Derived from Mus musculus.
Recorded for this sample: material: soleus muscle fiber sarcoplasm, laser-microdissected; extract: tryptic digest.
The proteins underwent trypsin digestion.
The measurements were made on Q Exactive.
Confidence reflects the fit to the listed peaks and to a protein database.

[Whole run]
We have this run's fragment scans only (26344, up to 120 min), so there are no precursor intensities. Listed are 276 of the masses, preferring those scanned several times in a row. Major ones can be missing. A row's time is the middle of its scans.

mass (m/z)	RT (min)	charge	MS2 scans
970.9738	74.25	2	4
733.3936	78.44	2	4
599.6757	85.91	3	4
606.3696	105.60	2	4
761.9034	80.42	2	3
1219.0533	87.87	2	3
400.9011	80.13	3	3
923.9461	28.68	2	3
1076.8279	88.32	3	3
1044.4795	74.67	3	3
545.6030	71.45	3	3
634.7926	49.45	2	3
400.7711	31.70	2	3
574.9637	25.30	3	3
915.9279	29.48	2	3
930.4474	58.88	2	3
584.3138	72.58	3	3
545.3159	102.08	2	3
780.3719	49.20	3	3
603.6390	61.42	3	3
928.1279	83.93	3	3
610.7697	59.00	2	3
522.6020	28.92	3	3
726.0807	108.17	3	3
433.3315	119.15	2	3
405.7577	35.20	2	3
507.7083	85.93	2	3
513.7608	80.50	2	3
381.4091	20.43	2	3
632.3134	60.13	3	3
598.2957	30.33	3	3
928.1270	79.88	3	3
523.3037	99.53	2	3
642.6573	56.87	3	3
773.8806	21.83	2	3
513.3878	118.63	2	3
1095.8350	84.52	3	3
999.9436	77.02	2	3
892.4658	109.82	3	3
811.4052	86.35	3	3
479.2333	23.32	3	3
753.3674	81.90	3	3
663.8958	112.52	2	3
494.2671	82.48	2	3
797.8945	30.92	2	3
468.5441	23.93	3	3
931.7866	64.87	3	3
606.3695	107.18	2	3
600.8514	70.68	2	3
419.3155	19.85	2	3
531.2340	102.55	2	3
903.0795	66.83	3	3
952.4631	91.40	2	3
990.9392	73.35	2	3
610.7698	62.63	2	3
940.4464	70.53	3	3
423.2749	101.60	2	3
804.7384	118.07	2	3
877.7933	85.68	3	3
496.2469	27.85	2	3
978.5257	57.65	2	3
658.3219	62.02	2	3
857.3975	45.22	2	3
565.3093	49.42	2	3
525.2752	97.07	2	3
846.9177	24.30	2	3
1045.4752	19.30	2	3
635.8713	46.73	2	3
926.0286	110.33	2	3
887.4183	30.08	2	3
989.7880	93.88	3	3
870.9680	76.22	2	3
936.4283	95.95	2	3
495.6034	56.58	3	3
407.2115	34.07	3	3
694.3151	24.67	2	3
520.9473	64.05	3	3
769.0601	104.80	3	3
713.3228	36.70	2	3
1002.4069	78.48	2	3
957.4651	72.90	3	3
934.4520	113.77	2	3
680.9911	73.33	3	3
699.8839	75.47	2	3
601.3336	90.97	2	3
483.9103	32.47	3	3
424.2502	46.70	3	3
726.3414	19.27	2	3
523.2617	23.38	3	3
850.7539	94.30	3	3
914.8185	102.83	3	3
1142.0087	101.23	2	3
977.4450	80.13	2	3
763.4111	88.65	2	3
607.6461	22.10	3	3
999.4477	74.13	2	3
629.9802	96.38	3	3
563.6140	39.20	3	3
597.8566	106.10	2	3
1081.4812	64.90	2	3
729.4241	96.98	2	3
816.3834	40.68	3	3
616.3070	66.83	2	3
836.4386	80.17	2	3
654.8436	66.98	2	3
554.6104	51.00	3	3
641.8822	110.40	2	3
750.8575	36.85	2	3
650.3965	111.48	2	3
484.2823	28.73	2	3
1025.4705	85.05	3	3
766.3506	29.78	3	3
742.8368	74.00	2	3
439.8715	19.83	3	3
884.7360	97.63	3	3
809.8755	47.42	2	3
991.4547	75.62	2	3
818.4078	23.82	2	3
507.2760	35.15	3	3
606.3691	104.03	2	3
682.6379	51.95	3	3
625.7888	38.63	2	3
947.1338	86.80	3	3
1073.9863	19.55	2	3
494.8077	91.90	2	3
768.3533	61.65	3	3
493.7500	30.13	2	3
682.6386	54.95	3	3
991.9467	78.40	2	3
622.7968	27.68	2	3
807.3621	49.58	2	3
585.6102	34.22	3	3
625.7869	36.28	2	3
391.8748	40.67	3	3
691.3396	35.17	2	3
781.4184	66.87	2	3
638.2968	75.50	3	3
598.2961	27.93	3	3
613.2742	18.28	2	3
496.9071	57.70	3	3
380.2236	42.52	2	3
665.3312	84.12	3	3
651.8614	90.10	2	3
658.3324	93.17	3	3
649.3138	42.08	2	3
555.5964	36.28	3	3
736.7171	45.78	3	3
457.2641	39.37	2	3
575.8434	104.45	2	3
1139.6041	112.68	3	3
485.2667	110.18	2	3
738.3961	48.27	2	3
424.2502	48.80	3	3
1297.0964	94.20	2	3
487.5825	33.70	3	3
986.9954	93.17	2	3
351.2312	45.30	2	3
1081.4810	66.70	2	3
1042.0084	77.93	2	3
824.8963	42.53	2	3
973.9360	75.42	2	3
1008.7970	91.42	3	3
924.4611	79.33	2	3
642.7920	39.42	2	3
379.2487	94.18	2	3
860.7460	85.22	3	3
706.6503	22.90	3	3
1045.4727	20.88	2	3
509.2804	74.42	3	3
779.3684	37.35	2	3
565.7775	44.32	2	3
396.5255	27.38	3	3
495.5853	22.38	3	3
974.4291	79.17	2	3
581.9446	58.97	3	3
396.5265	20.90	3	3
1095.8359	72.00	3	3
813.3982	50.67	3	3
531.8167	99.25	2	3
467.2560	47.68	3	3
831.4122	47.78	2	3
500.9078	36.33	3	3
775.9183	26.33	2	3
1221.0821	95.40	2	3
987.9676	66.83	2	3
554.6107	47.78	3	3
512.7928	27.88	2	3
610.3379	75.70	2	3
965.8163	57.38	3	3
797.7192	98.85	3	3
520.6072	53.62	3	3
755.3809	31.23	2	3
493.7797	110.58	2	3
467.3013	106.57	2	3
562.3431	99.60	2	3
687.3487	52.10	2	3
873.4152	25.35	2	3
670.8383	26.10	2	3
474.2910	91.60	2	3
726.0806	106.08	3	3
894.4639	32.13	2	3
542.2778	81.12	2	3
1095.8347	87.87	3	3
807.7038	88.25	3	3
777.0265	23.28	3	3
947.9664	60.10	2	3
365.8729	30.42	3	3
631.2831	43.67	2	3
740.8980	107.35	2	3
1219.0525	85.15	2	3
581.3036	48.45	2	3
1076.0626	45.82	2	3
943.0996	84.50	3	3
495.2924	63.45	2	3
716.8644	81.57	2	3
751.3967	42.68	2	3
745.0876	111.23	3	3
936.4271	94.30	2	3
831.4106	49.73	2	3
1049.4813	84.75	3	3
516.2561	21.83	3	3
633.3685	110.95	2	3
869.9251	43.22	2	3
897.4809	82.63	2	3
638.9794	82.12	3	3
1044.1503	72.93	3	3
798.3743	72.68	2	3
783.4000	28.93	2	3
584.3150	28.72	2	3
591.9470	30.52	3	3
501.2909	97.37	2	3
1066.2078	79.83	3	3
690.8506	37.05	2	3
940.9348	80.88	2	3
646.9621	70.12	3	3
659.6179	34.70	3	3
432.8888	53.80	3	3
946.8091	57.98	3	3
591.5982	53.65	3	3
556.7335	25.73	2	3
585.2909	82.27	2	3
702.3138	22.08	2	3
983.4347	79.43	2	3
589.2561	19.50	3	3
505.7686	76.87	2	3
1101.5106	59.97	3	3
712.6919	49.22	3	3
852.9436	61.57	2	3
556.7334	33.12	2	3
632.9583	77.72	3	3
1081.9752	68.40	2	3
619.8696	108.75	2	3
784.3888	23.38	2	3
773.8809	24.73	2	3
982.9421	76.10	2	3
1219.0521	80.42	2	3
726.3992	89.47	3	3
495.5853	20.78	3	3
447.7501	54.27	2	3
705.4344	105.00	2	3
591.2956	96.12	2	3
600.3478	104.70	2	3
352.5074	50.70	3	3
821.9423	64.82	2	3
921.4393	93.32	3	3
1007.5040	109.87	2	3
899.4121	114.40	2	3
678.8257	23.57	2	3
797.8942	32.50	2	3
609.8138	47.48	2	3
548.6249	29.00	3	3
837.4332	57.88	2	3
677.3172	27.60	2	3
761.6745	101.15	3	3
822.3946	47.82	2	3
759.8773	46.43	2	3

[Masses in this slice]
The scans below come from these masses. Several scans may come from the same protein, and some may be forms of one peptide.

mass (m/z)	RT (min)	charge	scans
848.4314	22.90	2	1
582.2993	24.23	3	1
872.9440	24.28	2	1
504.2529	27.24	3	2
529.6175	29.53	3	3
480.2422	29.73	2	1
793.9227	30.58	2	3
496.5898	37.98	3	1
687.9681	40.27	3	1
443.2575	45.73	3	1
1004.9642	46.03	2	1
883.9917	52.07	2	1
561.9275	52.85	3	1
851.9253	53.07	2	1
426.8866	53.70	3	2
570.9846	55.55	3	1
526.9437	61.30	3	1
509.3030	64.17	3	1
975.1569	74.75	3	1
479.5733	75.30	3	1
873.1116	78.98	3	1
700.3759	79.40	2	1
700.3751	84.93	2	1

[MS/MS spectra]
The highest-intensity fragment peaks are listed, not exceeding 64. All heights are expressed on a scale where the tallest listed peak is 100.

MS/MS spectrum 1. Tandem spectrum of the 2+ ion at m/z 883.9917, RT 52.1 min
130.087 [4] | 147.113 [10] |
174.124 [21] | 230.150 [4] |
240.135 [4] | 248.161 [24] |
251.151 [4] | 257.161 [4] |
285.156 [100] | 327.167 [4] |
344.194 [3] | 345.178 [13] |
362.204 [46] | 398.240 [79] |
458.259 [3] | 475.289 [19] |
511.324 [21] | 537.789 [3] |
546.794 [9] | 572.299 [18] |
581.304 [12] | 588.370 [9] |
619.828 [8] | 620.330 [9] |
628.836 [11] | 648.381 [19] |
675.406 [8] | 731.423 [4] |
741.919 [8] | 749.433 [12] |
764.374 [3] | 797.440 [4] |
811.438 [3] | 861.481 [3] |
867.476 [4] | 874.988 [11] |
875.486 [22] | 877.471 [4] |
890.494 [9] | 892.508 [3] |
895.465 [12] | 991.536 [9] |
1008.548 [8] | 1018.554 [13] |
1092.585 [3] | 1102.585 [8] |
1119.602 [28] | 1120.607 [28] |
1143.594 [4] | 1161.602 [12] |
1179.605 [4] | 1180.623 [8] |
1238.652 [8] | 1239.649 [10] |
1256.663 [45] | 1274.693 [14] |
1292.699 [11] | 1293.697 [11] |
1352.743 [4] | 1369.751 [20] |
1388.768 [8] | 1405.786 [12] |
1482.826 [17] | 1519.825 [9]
Candidates:
1) [+57.0215]-VQLLHTQNTSLINTK (confidence 0.70)
Marked peaks:
130.087  y1-NH3
147.113  y1
230.150  y2-H2O
248.161  y2
251.151  int LH
257.161  a2
285.156  b2
344.194  y3-H2O
345.178  y3-NH3
362.204  y3
398.240  b3
458.259  y4-NH3
475.289  y4
511.324  b4
537.789  b9-H2O²⁺
546.794  b9²⁺
581.304  b10-H2O²⁺
588.370  y5
619.828  y11-H2O²⁺
620.330  y11-H2O²⁺ iso1
628.836  y11²⁺
648.381  b5
675.406  y6
731.423  b6-H2O
741.919  y13²⁺
749.433  b6
797.440  y14-NH3²⁺
874.988  p-H2O²⁺
875.486  p-NH3²⁺
890.494  y8
991.536  b8
1018.554  y9
1092.585  b9
1102.585  y10-NH3
1119.602  y10
1120.607  y10 iso1
1161.602  b10-H2O
1179.605  b10
1238.652  y11-H2O
1239.649  y11-H2O iso1
1256.663  y11
1274.693  b11-H2O
1292.699  b11
1293.697  b11 iso1
1369.751  y12
1388.768  b12-NH3
1405.786  b12
1482.826  y13
1519.825  b13

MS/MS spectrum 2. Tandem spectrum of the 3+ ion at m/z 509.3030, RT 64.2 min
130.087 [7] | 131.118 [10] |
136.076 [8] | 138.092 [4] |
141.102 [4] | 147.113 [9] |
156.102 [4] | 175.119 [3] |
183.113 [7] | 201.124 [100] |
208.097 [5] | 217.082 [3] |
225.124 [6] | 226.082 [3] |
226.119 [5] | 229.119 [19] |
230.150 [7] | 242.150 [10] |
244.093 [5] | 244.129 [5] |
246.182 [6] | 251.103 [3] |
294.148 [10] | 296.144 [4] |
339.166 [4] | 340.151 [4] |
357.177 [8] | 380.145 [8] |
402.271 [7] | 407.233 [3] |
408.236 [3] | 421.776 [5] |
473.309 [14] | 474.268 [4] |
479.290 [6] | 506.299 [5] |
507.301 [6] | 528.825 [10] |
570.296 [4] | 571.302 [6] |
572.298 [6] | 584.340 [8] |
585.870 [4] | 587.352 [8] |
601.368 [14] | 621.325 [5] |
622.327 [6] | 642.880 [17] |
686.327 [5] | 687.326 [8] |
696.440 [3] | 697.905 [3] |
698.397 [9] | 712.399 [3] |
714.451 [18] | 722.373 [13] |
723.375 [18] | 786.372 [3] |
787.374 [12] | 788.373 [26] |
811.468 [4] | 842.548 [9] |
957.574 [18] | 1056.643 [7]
Candidates:
1) LQDLVDKLQAK[+27.9949]VK (confidence 0.90)
Marked peaks:
130.087  y1-NH3
147.113  y1
225.124  b2-NH3
242.150  b2
246.182  y2
339.166  b3-H2O
340.151  b3-NH3
357.177  b3
402.271  y3
421.776  y7²⁺
473.309  y4
479.290  y8²⁺
528.825  y9²⁺
584.340  y5-NH3
601.368  y5
642.880  y11²⁺
697.905  y12-H2O²⁺
698.397  y12-NH3²⁺
714.451  y6
842.548  y7
957.574  y8
1056.643  y9

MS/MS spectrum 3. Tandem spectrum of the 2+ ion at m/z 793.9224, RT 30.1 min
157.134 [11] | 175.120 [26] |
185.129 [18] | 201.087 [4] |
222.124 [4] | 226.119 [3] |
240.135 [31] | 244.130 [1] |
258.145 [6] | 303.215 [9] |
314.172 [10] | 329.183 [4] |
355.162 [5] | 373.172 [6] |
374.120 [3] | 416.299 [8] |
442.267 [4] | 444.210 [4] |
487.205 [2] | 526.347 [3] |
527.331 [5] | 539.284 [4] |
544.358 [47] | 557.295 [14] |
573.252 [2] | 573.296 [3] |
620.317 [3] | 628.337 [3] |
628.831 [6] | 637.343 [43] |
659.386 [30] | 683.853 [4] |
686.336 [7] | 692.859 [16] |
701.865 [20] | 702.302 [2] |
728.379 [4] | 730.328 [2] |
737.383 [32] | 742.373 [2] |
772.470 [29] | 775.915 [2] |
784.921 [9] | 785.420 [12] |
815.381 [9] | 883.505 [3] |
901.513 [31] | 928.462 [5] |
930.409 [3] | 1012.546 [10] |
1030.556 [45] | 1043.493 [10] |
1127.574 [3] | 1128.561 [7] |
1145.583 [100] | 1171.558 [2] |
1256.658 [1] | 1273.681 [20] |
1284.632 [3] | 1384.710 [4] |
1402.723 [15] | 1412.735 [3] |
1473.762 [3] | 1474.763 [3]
Candidates:
1) IAEKDEEIDQLKR (confidence 0.99)
Marked peaks:
157.134  a2
175.120  y1
185.129  b2
201.087  int AE
240.135  int EK-H2O
244.130  int KD
258.145  int EK
303.215  y2
314.172  b3
329.183  int AEK
355.162  int EKD-H2O
373.172  int EKD
374.120  int DEE
416.299  y3
442.267  b4
444.210  int AEKD
487.205  int DEEI
526.347  y4-H2O
527.331  y4-NH3
539.284  b5-H2O
544.358  y4
557.295  b5
573.296  y9²⁺
628.337  y10-H2O²⁺
628.831  y10-NH3²⁺
637.343  y10²⁺
659.386  y5
686.336  b6
692.859  y11-H2O²⁺
701.865  y11²⁺
728.379  y12-H2O²⁺
737.383  y12²⁺
772.470  y6
784.921  p-H2O²⁺
785.420  p-NH3²⁺
815.381  b7
883.505  y7-H2O
901.513  y7
928.462  b8
1012.546  y8-H2O
1030.556  y8
1043.493  b9
1127.574  y9-H2O
1128.561  y9-NH3
1145.583  y9
1171.558  b10
1256.658  y10-NH3
1273.681  y10
1284.632  b11
1384.710  y11-H2O
1402.723  y11
1412.735  b12
1473.762  y12
1474.763  y12 iso1

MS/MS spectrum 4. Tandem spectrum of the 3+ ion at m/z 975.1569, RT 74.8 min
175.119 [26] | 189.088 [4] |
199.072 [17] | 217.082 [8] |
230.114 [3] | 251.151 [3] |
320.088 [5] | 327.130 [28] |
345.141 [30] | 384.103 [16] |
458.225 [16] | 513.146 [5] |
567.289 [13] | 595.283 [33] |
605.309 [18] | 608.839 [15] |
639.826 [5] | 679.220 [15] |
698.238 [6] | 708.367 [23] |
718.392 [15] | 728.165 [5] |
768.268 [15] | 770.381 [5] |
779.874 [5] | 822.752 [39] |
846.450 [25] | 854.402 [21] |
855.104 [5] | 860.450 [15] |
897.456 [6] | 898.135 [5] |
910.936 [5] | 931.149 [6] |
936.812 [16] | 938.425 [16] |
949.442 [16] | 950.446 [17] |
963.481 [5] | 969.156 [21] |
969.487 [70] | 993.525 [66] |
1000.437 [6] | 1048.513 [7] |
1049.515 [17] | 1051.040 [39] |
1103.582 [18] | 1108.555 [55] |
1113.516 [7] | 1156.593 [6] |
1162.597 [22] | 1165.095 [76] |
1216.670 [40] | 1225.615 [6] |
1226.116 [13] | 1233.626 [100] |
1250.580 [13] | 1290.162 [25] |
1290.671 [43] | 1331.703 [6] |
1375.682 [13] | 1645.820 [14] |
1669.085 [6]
Candidates:
1) DTQLHLDDALRGQEDLKEQLAMVER (confidence 0.99)
Marked peaks:
175.119  y1
189.088  a2
199.072  b2-H2O
217.082  b2
230.114  int TQ
251.151  int LH
327.130  b3-H2O
345.141  b3
458.225  b4
567.289  a5
595.283  b5
605.309  y5
608.839  y10²⁺
639.826  b11²⁺
708.367  b6
718.392  y6
846.450  y7
854.402  b15²⁺
860.450  y22³⁺
910.936  b16²⁺
936.812  y24³⁺
938.425  b8
969.156  p-H2O³⁺
969.487  p-NH3³⁺
993.525  y17²⁺
1051.040  y18²⁺
1103.582  y9
1108.555  y19²⁺
1165.095  y20²⁺
1216.670  y10
1233.626  y21²⁺
1290.162  y22²⁺
1290.671  y22²⁺ iso1
1331.703  y11
1645.820  y14

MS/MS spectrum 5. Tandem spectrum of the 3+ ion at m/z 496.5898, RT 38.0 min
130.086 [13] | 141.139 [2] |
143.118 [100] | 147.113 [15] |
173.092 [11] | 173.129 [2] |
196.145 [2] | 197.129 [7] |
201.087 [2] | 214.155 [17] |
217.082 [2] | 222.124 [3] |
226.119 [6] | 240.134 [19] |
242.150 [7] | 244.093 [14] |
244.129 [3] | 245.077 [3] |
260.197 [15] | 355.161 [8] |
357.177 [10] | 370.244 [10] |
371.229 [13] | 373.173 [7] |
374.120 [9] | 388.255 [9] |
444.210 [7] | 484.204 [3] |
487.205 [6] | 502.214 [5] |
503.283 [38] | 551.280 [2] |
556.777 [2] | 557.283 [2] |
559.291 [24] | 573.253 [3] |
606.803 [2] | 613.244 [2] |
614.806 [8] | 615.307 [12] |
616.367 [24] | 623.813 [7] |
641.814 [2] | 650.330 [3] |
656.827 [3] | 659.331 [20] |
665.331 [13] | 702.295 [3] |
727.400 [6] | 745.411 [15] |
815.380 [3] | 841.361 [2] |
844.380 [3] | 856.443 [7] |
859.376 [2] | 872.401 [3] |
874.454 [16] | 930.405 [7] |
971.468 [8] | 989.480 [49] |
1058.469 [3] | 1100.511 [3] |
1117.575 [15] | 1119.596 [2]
Candidates:
1) [+57.0215]-IAEKDEEIDQLK (confidence 0.90)
Marked peaks:
130.086  y1-NH3
143.118  a1
147.113  y1
173.092  int AE-CO
201.087  int AE
214.155  a2
217.082  int DE-CO
242.150  b2
244.093  int DQ
244.129  int KD
245.077  int DE
260.197  y2
355.161  int EKD-H2O
357.177  int IDQ
370.244  y3-H2O
371.229  y3-NH3
373.173  int EKD
374.120  int DEE
388.255  y3
444.210  int AEKD
487.205  int DEEI
502.214  int EKDE
503.283  y4
559.291  y9²⁺
614.806  y10-H2O²⁺
615.307  y10-H2O²⁺ iso1
616.367  y5
623.813  y10²⁺
650.330  y11-H2O²⁺
659.331  y11²⁺
727.400  y6-H2O
745.411  y6
856.443  y7-H2O
872.401  b7
874.454  y7
971.468  y8-H2O
989.480  y8
1100.511  b9
1117.575  y9

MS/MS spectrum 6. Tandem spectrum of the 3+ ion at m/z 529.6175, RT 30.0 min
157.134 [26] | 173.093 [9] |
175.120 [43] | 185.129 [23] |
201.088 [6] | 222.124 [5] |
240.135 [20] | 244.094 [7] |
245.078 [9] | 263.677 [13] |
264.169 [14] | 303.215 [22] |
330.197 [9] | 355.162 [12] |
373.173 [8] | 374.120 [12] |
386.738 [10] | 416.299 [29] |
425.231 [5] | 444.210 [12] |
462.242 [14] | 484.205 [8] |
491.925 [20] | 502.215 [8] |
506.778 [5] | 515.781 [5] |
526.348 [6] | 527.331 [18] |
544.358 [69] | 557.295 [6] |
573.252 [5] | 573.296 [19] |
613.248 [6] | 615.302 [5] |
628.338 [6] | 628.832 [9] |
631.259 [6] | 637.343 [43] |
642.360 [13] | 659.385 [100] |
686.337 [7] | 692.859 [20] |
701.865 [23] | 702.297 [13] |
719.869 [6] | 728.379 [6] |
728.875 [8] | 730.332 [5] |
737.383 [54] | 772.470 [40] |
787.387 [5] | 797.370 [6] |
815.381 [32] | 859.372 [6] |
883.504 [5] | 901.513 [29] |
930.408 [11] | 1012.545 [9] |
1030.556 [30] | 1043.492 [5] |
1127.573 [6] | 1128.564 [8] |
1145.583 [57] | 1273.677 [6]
Same neutral mass as scan 3, at another charge and at about the same time. Shared peaks include scan 3's y7, y8, y9, y9²⁺, y10, y10²⁺, y11²⁺ and y12²⁺.
Candidates:
1) IAEKDEEIDQLKR (confidence 0.99)
Marked peaks:
157.134  a2
173.093  int AE-CO
175.120  y1
185.129  b2
201.088  int AE
244.094  int DQ
245.078  int DE
264.169  y4-NH3²⁺
303.215  y2
330.197  y5²⁺
355.162  int EKD-H2O
373.173  int EKD
374.120  int DEE
386.738  y6²⁺
416.299  y3
425.231  y10³⁺
444.210  int AEKD
491.925  y12³⁺
502.215  int EKDE
506.778  y8-H2O²⁺
515.781  y8²⁺
526.348  y4-H2O
527.331  y4-NH3
544.358  y4
557.295  b5
573.296  y9²⁺
628.338  y10-H2O²⁺
628.832  y10-NH3²⁺
637.343  y10²⁺
642.360  y5-NH3
659.385  y5
686.337  b6
692.859  y11-H2O²⁺
701.865  y11²⁺
728.379  y12-H2O²⁺
728.875  y12-NH3²⁺
737.383  y12²⁺
772.470  y6
787.387  a7
797.370  b7-H2O
815.381  b7
883.504  y7-H2O
901.513  y7
1012.545  y8-H2O
1030.556  y8
1043.492  b9
1127.573  y9-H2O
1128.564  y9-NH3
1145.583  y9
1273.677  y10

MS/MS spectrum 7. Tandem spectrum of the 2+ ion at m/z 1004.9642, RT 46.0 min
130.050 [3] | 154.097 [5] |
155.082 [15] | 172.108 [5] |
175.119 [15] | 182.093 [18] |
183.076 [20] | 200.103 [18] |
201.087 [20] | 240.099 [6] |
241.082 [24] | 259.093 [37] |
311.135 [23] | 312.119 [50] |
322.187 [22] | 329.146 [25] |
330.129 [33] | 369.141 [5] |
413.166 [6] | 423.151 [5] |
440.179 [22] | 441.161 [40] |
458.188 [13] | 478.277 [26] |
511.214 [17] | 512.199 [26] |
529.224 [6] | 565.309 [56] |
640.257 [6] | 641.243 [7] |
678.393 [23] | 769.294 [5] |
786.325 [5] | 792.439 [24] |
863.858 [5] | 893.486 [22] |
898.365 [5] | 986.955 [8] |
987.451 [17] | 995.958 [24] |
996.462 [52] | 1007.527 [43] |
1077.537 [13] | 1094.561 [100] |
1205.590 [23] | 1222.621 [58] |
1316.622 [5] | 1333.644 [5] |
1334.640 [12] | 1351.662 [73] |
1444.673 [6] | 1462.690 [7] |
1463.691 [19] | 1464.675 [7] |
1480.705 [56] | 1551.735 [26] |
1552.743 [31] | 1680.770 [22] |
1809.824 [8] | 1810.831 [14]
Candidates:
1) QAEEAEEQSNTNLSK[+27.9949]FR (confidence 0.90)
Marked peaks:
172.108  a2
175.119  y1
182.093  b2-H2O
183.076  b2-NH3
200.103  b2
201.087  int AE
241.082  int EE-H2O
259.093  int EE
311.135  b3-H2O
312.119  b3-NH3
322.187  y2
329.146  b3
330.129  int AEE
440.179  b4-H2O
441.161  b4-NH3
458.188  b4
478.277  y3
511.214  b5-H2O
512.199  b5-NH3
529.224  b5
565.309  y4
640.257  b6-H2O
641.243  b6-NH3
678.393  y5
769.294  b7-H2O
792.439  y6
893.486  y7
995.958  p-H2O²⁺
996.462  p-H2O²⁺ iso1
1007.527  y8
1077.537  y9-NH3
1094.561  y9
1205.590  y10-NH3
1222.621  y10
1333.644  y11-H2O
1334.640  y11-NH3
1351.662  y11
1462.690  y12-H2O
1480.705  y12
1551.735  y13
1552.743  y13 iso1
1680.770  y14
1809.824  y15
1810.831  y15 iso1

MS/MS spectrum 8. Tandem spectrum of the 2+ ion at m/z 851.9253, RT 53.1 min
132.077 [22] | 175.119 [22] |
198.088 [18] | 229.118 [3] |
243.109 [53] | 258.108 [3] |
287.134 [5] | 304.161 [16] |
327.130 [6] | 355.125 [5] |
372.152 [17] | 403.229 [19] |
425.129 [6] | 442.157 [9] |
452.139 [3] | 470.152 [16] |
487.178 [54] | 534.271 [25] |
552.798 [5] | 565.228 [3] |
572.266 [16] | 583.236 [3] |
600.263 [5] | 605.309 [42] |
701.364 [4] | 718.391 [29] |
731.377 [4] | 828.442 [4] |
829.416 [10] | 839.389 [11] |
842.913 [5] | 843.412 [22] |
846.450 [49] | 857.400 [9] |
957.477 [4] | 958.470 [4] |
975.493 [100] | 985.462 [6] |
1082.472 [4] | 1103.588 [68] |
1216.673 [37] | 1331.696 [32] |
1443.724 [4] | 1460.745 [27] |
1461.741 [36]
Compared with scan 4, the neutral mass is about 1220.61 Da lighter. Recurring here: scan 4's y1, y5, y6, y7, y9, y10 and y11.
Candidates:
1) [+57.0215]-GQEDLKEQLAMVER (confidence 0.70)
Marked peaks:
175.119  y1
229.118  int DL
243.109  b2
258.108  int QE
287.134  y2-NH3
304.161  y2
355.125  b3-NH3
372.152  b3
403.229  y3
470.152  b4-NH3
487.178  b4
534.271  y4
572.266  a5
583.236  b5-NH3
600.263  b5
605.309  y5
701.364  y6-NH3
718.391  y6
828.442  y7-H2O
839.389  b7-H2O
842.913  p-H2O²⁺
843.412  p-NH3²⁺
846.450  y7
857.400  b7
957.477  y8-H2O
958.470  y8-NH3
975.493  y8
985.462  b8
1103.588  y9
1216.673  y10
1331.696  y11
1443.724  y12-NH3
1460.745  y12
1461.741  y12 iso1

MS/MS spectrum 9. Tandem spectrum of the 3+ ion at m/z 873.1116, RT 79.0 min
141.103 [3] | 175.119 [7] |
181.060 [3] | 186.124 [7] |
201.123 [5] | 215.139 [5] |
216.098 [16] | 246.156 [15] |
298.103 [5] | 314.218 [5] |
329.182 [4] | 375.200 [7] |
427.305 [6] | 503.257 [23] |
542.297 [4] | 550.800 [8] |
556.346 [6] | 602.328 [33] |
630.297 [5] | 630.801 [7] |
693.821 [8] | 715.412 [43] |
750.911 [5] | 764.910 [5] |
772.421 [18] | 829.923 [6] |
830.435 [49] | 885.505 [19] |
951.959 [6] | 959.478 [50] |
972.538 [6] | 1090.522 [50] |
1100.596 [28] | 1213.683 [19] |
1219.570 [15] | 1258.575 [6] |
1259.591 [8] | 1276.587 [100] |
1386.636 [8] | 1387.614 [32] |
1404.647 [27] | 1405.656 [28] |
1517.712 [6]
Candidates:
1) [+57.0215]-KKLETDISQIQGEMEDIVQEAR (confidence 0.90)
Marked peaks:
175.119  y1
186.124  b1
201.123  int IS
216.098  int SQ
246.156  y2
314.218  b2
329.182  int ISQ
375.200  y3
427.305  b3
503.257  y4
550.800  b9²⁺
556.346  b4
602.328  y5
693.821  y12-H2O²⁺
715.412  y6
772.421  b6
829.923  b14²⁺
830.435  y7
885.505  b7
951.959  b16²⁺
959.478  y8
972.538  b8
1090.522  y9
1100.596  b9
1213.683  b10
1219.570  y10
1258.575  y11-H2O
1276.587  y11
1386.636  y12-H2O
1387.614  y12-NH3
1404.647  y12
1405.656  y12 iso1
1517.712  y13

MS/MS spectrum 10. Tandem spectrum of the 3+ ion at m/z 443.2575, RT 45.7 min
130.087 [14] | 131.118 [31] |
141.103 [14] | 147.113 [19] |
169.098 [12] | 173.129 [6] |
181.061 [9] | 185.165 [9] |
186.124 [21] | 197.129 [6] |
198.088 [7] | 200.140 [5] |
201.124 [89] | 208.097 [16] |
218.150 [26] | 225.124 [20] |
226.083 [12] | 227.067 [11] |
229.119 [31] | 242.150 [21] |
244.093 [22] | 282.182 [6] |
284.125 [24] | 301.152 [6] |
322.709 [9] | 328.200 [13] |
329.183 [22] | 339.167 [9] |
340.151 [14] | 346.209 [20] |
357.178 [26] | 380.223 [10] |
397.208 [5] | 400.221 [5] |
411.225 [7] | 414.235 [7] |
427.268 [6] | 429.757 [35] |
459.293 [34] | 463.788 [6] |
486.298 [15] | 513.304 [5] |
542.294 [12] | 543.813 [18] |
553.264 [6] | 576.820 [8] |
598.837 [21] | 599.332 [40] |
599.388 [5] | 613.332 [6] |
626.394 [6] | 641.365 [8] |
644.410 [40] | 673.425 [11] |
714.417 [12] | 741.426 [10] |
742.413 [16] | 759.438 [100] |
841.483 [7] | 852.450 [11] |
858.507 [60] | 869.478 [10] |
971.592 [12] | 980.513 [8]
Relative to scan 2, the neutral mass is about 198.14 Da lighter. Recurring here: scan 2's b2, b3 and y1. Moved by the same mass, divided by the ion's charge: scan 2's y7 to 644.410 (y5 here), y7²⁺ to 322.709 (y5²⁺ here), y8 to 759.438 (y6 here), y8²⁺ to 380.223 (y6²⁺ here), y9 to 858.507 (y7 here).
Candidates:
1) LQDLVDK[+57.0215]LQAK (confidence 0.90)
Marked peaks:
130.087  y1-NH3
147.113  y1
200.140  y2-H2O
201.124  y2-NH3
218.150  y2
225.124  b2-NH3
229.119  int DL
242.150  b2
244.093  int QD
301.152  int DK[+57.0215]
322.709  y5²⁺
328.200  y3-H2O
329.183  a3
339.167  b3-H2O
340.151  b3-NH3
346.209  y3
357.178  b3
380.223  y6²⁺
400.221  int VDK[+57.0215]
414.235  int DK[+57.0215]L
427.268  int K[+57.0215]LQ
429.757  y7²⁺
459.293  y4
486.298  y8²⁺
513.304  int LVDK[+57.0215]
542.294  int DK[+57.0215]LQ
543.813  y9²⁺
598.837  y10-H2O²⁺
599.332  y10-NH3²⁺
644.410  y5
741.426  y6-H2O
742.413  y6-NH3
759.438  y6
841.483  y7-NH3
852.450  b7-NH3
858.507  y7
869.478  b7
971.592  y8

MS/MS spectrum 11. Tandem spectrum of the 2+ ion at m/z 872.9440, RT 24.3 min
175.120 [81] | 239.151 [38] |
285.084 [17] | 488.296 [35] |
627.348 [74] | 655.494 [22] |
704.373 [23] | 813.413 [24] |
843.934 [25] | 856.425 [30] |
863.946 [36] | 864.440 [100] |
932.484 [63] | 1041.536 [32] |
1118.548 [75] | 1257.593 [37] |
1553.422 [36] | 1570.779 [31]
Candidates:
1) VRELEGEVESEQK[+57.0215]R (confidence 0.40)
Marked peaks:
175.120  y1
239.151  b2-NH3
488.296  y3
627.348  b5
704.373  y5
813.413  b7
863.946  p-H2O²⁺
864.440  p-NH3²⁺
932.484  y7
1118.548  y9
1257.593  b11
1570.779  b13

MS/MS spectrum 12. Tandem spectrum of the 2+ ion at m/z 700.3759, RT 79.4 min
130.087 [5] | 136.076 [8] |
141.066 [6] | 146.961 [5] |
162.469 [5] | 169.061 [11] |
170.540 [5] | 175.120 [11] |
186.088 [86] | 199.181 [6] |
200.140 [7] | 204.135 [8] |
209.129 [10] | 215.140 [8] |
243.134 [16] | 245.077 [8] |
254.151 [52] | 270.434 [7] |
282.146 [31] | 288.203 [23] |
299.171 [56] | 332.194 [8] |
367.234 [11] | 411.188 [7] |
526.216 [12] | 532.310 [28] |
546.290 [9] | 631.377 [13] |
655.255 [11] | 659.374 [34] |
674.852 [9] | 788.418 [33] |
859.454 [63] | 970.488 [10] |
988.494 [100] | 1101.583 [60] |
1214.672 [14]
Candidates:
1) ANLLQ[+0.9840]AEIEELR (confidence 0.99)
Marked peaks:
169.061  b2-NH3
175.120  y1
186.088  b2
215.140  int LQ[+0.9840]-CO
243.134  int LQ[+0.9840]
282.146  b3-NH3
288.203  y2
299.171  b3
546.290  y4
659.374  y5
788.418  y6
859.454  y7
970.488  y8-H2O
988.494  y8
1101.583  y9
1214.672  y10

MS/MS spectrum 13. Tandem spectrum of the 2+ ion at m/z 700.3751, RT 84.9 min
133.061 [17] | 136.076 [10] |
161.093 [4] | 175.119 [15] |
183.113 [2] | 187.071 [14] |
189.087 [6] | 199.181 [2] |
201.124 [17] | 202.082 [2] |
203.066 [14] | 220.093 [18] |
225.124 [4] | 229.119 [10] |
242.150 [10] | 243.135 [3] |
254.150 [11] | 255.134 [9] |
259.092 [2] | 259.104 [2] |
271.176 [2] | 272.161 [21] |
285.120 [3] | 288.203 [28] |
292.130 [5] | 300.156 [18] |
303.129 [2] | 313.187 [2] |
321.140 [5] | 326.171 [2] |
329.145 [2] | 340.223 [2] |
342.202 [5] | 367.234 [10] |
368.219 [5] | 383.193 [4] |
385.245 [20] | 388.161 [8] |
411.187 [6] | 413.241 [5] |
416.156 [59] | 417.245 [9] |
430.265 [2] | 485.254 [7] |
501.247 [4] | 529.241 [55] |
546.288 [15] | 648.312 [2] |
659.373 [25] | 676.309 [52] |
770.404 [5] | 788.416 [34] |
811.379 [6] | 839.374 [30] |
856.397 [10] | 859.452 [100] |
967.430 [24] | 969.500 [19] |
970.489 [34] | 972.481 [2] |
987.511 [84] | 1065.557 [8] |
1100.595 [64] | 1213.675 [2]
Same precursor as scan 12, but 6 min later. A modification may sit on another residue here, which would move the fragments between the two sites. Recurring here: scan 12's y1, y2, y4, y5, y6 and y7.
Candidates:
1) AN[+0.9840]LLQAEIEELR (confidence 0.98)
Marked peaks:
175.119  y1
187.071  b2
201.124  int N[+0.9840]L-CO
225.124  int EI-H2O
229.119  int N[+0.9840]L
242.150  int LQ
243.135  int EI
259.092  int EE
271.176  y2-NH3
272.161  a3
288.203  y2
300.156  b3
313.187  int LQA
329.145  int QAE
342.202  int N[+0.9840]LL
385.245  a4
413.241  b4
417.245  y3
485.254  y8-H2O²⁺
546.288  y4
659.373  y5
770.404  y6-H2O
788.416  y6
859.452  y7
969.500  y8-H2O
970.489  y8-NH3
987.511  y8
1100.595  y9
1213.675  y10

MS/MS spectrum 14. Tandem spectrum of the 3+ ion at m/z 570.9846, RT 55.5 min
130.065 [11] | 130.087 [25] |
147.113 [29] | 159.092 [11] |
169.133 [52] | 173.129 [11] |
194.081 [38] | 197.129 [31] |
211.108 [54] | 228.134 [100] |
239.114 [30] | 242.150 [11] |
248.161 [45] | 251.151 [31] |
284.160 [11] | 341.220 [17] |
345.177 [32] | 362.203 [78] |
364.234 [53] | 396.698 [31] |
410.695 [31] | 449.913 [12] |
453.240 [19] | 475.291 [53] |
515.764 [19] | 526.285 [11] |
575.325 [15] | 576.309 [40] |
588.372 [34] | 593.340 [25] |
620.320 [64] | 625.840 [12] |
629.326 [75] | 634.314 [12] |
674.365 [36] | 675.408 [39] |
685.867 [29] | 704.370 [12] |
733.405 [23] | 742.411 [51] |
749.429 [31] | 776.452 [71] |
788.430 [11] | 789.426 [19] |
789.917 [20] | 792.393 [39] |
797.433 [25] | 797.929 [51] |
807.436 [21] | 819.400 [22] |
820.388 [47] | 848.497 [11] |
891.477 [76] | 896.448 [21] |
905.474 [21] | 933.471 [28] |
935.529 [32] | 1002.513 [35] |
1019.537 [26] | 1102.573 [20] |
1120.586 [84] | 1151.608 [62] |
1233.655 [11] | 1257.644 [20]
Candidates:
1) VQLLHTQN[+0.9840]TSLINTK (confidence 0.99)
Marked peaks:
130.087  y1-NH3
147.113  y1
211.108  b2-NH3
228.134  b2
239.114  int HT
242.150  int QL
248.161  y2
251.151  int LH
341.220  b3
345.177  y3-NH3
362.203  y3
364.234  int LLH
475.291  y4
588.372  y5
620.320  y11-H2O²⁺
629.326  y11²⁺
675.408  y6
685.867  y12²⁺
733.405  y13-H2O²⁺
742.411  y13²⁺
776.452  y7
797.433  y14-H2O²⁺
797.929  y14-NH3²⁺
891.477  y8
1002.513  y9-NH3
1019.537  y9
1102.573  y10-H2O
1120.586  y10
1257.644  y11

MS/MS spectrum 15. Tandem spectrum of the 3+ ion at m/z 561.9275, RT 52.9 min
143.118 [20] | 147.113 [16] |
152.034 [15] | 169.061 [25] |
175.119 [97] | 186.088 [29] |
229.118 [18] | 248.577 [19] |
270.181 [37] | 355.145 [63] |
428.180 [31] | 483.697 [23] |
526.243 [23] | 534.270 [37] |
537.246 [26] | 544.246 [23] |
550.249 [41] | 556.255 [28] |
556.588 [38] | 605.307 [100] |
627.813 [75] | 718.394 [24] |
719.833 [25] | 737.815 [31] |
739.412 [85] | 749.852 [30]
Candidates:
1) GQEDLKEQLAMVER with a calcium ion in place of two protons (+37.947 Da); the site is not settled (confidence 0.40)
Marked peaks:
169.061  b2-NH3
175.119  y1
186.088  b2
229.118  int DL
483.697  b8²⁺
534.270  y4
556.255  p-NH3³⁺
556.588  p-NH3³⁺ iso1
605.307  y5
627.813  y10²⁺
718.394  y6
749.852  y12²⁺

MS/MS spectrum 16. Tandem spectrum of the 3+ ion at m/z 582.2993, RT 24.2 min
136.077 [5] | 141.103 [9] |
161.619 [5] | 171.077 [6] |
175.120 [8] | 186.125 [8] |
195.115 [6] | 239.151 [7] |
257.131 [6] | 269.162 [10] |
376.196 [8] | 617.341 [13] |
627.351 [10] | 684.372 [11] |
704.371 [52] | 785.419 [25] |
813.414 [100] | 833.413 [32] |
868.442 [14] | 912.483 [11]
Candidates:
1) VRELEGEVESEQK[+57.0215]R (confidence 0.35)
2) VRELEGEVESE[+57.0215]QKR (confidence 0.35)
Marked peaks, assuming the first:
175.120  y1
239.151  b2-NH3
617.341  y4
627.351  b5
684.372  b6
704.371  y5
785.419  a7
813.414  b7
833.413  y6
912.483  b8

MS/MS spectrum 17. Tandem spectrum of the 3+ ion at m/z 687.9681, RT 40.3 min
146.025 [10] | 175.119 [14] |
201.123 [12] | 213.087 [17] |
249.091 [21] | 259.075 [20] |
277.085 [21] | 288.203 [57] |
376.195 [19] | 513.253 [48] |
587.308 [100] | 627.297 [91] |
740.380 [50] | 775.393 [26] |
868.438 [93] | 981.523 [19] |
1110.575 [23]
Candidates:
1) M[+15.9949]EGDLNEM[+15.9949]EIQLNHSNR (confidence 0.99)
Marked peaks:
175.119  y1
213.087  b2-CH4SO
249.091  a2
259.075  b2-H2O
277.085  b2
376.195  y3
513.253  y4
627.297  y5
740.380  y6
868.438  y7
981.523  y8
1110.575  y9

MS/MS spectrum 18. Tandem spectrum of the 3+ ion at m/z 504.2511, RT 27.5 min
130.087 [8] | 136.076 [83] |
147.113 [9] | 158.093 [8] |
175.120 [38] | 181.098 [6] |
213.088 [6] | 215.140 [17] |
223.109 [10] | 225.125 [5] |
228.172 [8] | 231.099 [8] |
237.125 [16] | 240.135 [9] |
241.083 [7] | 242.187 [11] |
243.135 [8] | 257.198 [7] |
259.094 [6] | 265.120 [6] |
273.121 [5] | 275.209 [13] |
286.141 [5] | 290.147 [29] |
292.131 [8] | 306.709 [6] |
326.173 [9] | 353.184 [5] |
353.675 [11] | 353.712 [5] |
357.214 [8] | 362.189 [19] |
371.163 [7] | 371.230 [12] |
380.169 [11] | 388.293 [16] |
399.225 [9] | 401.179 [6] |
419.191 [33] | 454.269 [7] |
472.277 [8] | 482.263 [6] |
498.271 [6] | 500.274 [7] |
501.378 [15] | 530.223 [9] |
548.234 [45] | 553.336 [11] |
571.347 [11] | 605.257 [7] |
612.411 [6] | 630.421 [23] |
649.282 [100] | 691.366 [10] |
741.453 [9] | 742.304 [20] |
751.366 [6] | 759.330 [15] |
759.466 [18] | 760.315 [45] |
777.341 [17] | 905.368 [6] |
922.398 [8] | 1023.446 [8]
Candidates:
1) VKELTYQTEEDR (confidence 0.99)
Marked peaks:
136.076  imm Y
158.093  y1-NH3
175.120  y1
213.088  int TE-H2O
215.140  int LT
225.125  int EL-H2O
228.172  b2
231.099  int TE
237.125  int TY-CO
241.083  int EE-H2O
243.135  int EL
259.094  int EE
265.120  int TY
273.121  y2-NH3
290.147  y2
292.131  int YQ
357.214  b3
371.230  int KEL
380.169  y6-H2O²⁺
401.179  y3-H2O
419.191  y3
472.277  int KELT
482.263  b8²⁺
530.223  y4-H2O
548.234  y4
553.336  b5-H2O
571.347  b5
649.282  y5
759.330  y6-H2O
760.315  y6-NH3
777.341  y6
922.398  y7-H2O
1023.446  y8-H2O

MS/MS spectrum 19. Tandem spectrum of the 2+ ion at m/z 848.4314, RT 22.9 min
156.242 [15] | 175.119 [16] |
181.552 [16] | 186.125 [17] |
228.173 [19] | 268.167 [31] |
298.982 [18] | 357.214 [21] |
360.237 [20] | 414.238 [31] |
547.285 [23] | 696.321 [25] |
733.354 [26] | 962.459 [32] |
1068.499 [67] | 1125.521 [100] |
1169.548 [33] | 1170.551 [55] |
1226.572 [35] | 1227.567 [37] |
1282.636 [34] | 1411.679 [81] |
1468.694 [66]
Candidates:
1) VKELTYQTEEDRK[+57.0215] (confidence 0.30)
2) VKELTYQTE[+57.0215]EDRK (confidence 0.15)
3) VKE[+57.0215]LTYQTEEDRK (confidence 0.10)
4) [+57.0215]-VKELTYQTEEDRK (confidence 0.05)
Marked peaks, assuming the first:
186.125  y1-H2O
228.173  b2
357.214  b3
360.237  y2
733.354  y5
962.459  y7
1125.521  y8
1226.572  y9
1227.567  y9 iso1
1468.694  y11

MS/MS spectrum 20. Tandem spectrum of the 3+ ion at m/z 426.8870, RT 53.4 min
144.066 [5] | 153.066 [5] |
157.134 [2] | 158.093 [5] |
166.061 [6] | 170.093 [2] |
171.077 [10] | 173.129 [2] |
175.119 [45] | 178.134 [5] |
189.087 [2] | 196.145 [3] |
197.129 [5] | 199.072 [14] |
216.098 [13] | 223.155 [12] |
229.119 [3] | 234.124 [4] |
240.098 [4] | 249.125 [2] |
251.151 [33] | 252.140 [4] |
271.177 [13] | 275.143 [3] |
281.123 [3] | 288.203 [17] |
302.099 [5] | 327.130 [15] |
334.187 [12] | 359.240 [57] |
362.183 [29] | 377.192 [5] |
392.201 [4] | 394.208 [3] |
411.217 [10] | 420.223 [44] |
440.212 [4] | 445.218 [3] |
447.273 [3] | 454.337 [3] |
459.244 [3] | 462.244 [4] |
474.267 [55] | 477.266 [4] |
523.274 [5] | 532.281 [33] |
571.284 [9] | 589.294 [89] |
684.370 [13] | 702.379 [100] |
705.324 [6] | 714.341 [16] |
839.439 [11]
Candidates:
1) D[-18.0106]TQLHLDDALR (confidence 0.80)
2) DT[-18.0106]QLHLDDALR (confidence 0.10)
Marked peaks, assuming the first:
158.093  y1-NH3
171.077  a2
175.119  y1
199.072  b2
223.155  int LH-CO
229.119  int LD
251.151  int LH
271.177  y2-NH3
288.203  y2
302.099  int DDA
327.130  b3
359.240  y3
411.217  y7-H2O²⁺
420.223  y7²⁺
440.212  b4
474.267  y4
532.281  y9-NH3²⁺
571.284  y5-H2O
589.294  y5
684.370  y6-H2O
702.379  y6
839.439  y7

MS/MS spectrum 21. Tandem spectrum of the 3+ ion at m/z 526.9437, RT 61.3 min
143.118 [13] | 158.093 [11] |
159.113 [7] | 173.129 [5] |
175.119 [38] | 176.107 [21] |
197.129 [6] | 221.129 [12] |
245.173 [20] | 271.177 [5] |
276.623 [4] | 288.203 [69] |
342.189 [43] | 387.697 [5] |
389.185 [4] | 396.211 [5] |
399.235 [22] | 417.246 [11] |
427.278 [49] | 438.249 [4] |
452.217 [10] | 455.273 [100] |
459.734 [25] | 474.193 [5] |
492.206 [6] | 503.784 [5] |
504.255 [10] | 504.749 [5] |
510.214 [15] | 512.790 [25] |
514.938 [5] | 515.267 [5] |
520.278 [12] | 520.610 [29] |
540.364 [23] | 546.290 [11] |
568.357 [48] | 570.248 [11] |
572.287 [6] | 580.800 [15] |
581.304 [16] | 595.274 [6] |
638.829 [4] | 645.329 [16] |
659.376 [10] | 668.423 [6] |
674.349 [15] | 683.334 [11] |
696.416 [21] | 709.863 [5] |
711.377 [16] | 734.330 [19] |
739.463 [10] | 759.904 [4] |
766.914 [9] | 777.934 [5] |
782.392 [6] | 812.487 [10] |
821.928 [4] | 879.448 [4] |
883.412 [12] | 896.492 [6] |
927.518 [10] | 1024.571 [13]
Compared with scan 13, the neutral mass is about 179.07 Da heavier. Recurring here: scan 13's y1, y2 and y3.
Candidates:
1) RANLLQAEIEELR and an aluminium ion in place of three protons (+23.958 Da), position not fixed by the fragments (confidence 0.90)
Marked peaks:
158.093  y1-NH3
175.119  y1
271.177  y2-NH3
276.623  y4-H2O²⁺
288.203  y2
342.189  b3
399.235  y3-H2O
417.246  y3
427.278  a4
438.249  b4-NH3
455.273  b4
540.364  a5
568.357  b5
570.248  y4
668.423  a6
683.334  y5
696.416  b6
883.412  y7
896.492  b8

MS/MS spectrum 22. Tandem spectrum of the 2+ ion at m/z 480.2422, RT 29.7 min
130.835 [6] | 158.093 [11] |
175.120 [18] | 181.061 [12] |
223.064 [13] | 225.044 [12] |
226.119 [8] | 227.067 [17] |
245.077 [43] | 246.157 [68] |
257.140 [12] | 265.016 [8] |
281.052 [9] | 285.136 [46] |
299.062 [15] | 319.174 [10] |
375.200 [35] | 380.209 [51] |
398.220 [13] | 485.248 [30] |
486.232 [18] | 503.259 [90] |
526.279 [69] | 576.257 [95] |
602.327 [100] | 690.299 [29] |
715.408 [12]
Compared with scan 9, the neutral mass is about 1657.84 Da lighter. The peaks in common include scan 9's y1, y2, y3, y4, y5 and y6.
Candidates:
1) EDIVQEAR (confidence 0.99)
Marked peaks:
158.093  y1-NH3
175.120  y1
227.067  b2-H2O
245.077  b2
246.157  y2
375.200  y3
485.248  y4-H2O
486.232  y4-NH3
503.259  y4
602.327  y5
715.408  y6

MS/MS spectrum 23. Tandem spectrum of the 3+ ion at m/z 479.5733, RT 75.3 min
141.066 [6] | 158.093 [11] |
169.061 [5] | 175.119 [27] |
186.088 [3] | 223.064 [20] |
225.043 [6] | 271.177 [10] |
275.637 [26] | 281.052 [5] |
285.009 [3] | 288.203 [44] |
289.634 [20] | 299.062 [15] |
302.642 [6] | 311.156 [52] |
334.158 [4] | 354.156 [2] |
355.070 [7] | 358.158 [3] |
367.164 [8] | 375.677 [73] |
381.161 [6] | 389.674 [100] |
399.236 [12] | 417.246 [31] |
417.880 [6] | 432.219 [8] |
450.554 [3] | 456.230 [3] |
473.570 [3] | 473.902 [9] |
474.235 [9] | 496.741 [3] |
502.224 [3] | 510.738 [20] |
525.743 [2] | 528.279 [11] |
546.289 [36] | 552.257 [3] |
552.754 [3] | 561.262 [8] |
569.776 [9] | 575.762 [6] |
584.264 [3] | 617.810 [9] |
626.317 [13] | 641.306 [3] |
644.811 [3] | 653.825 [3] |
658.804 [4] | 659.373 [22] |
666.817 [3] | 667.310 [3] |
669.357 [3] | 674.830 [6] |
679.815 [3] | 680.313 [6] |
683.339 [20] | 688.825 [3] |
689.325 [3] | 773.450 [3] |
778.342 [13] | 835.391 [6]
Against scan 12, this peptide measures about 36.96 Da heavier. The peaks in common include scan 12's b2, y1, y2, y4 and y5.
Candidates:
1) ANLLQAEIEELR and a calcium ion in place of two protons (+37.947 Da), position not fixed by the fragments (confidence 0.90)
Marked peaks:
158.093  a2
169.061  b2-NH3
175.119  y1
186.088  b2
271.177  a3
288.203  y2
399.236  y3-H2O
417.246  y3
417.880  y10³⁺
473.570  p-H2O³⁺
473.902  p-NH3³⁺
474.235  p-NH3³⁺ iso1
528.279  y4-H2O
546.289  y4
561.262  y9-NH3²⁺
569.776  y9²⁺
617.810  y10-NH3²⁺
626.317  y10²⁺
659.373  y5
674.830  y11-NH3²⁺
683.339  y11²⁺
778.342  b7

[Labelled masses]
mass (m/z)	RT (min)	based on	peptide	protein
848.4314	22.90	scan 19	VKELTYQTEEDRK[+57.0215] (only a guess)	Myh2 (or a close relative), if the peptide is right
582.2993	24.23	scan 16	VRELEGEVESEQK[+57.0215]R (only a guess)	Myh2, if the peptide is right
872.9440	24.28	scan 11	VRELEGEVESEQK[+57.0215]R (only a guess)	Myh2, if the peptide is right
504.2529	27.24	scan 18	VKELTYQTEEDR	Myh2 (or a close relative)
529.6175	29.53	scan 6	IAEKDEEIDQLKR	Myh2 (or a close relative)
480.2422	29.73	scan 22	EDIVQEAR	Myh2 (or a close relative)
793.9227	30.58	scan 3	IAEKDEEIDQLKR	Myh2 (or a close relative)
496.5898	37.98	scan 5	[+57.0215]-IAEKDEEIDQLK	Myh2 (or a close relative)
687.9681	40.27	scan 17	M[+15.9949]EGDLNEM[+15.9949]EIQLNHSNR	Myh2 (or a close relative)
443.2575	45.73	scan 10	LQDLVDK[+57.0215]LQAK	Myh2 (or a close relative)
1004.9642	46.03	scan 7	QAEEAEEQSNTNLSK[+27.9949]FR	Myh2
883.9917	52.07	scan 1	[+57.0215]-VQLLHTQNTSLINTK (uncertain)	Myh2 (or a close relative), if the peptide is right
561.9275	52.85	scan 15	GQEDLKEQLAMVER plus a calcium ion in place of two protons (+37.947 Da), site not determined (only a guess)	Myh2 (or a close relative), if the peptide is right
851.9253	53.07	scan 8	[+57.0215]-GQEDLKEQLAMVER (uncertain)	Myh2 (or a close relative), if the peptide is right
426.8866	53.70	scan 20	D[-18.0106]TQLHLDDALR (site uncertain)	Myh2 (or a close relative)
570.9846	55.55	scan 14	VQLLHTQN[+0.9840]TSLINTK	Myh2 (or a close relative)
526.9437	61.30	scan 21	RANLLQAEIEELR + an aluminium ion in place of three protons (+23.958 Da) (site open)	Myh2 (or a close relative)
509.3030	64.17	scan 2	LQDLVDKLQAK[+27.9949]VK	Myh2 (or a close relative)
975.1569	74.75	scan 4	DTQLHLDDALRGQEDLKEQLAMVER	Myh2 (or a close relative)
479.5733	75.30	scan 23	ANLLQAEIEELR with a calcium ion in place of two protons (+37.947 Da); the site is not settled	Myh2 (or a close relative)
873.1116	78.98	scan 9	[+57.0215]-KKLETDISQIQGEMEDIVQEAR	Myh2 (or a close relative)
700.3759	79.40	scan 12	ANLLQ[+0.9840]AEIEELR	Myh2 (or a close relative)
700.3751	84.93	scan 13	AN[+0.9840]LLQAEIEELR	Myh2 (or a close relative)

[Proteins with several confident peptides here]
- Scans 2, 3, 4, 5, 6, 7, 9, 10, 12, 13, 14, 17, 18, 20, 21, 22 and 23: 14 peptides of Myosin-2 (Myh2, G3UW82). These scans cover residues 1583-1595, 1625-1641, 1659-1696, 1720-1756, 1854-1865, 1871-1883 and 1888-1904 of its 1942 residues. 13 of the peptides could also come from a close relative. Scans 1, 8, 11, 15, 16 and 19 may belong here too.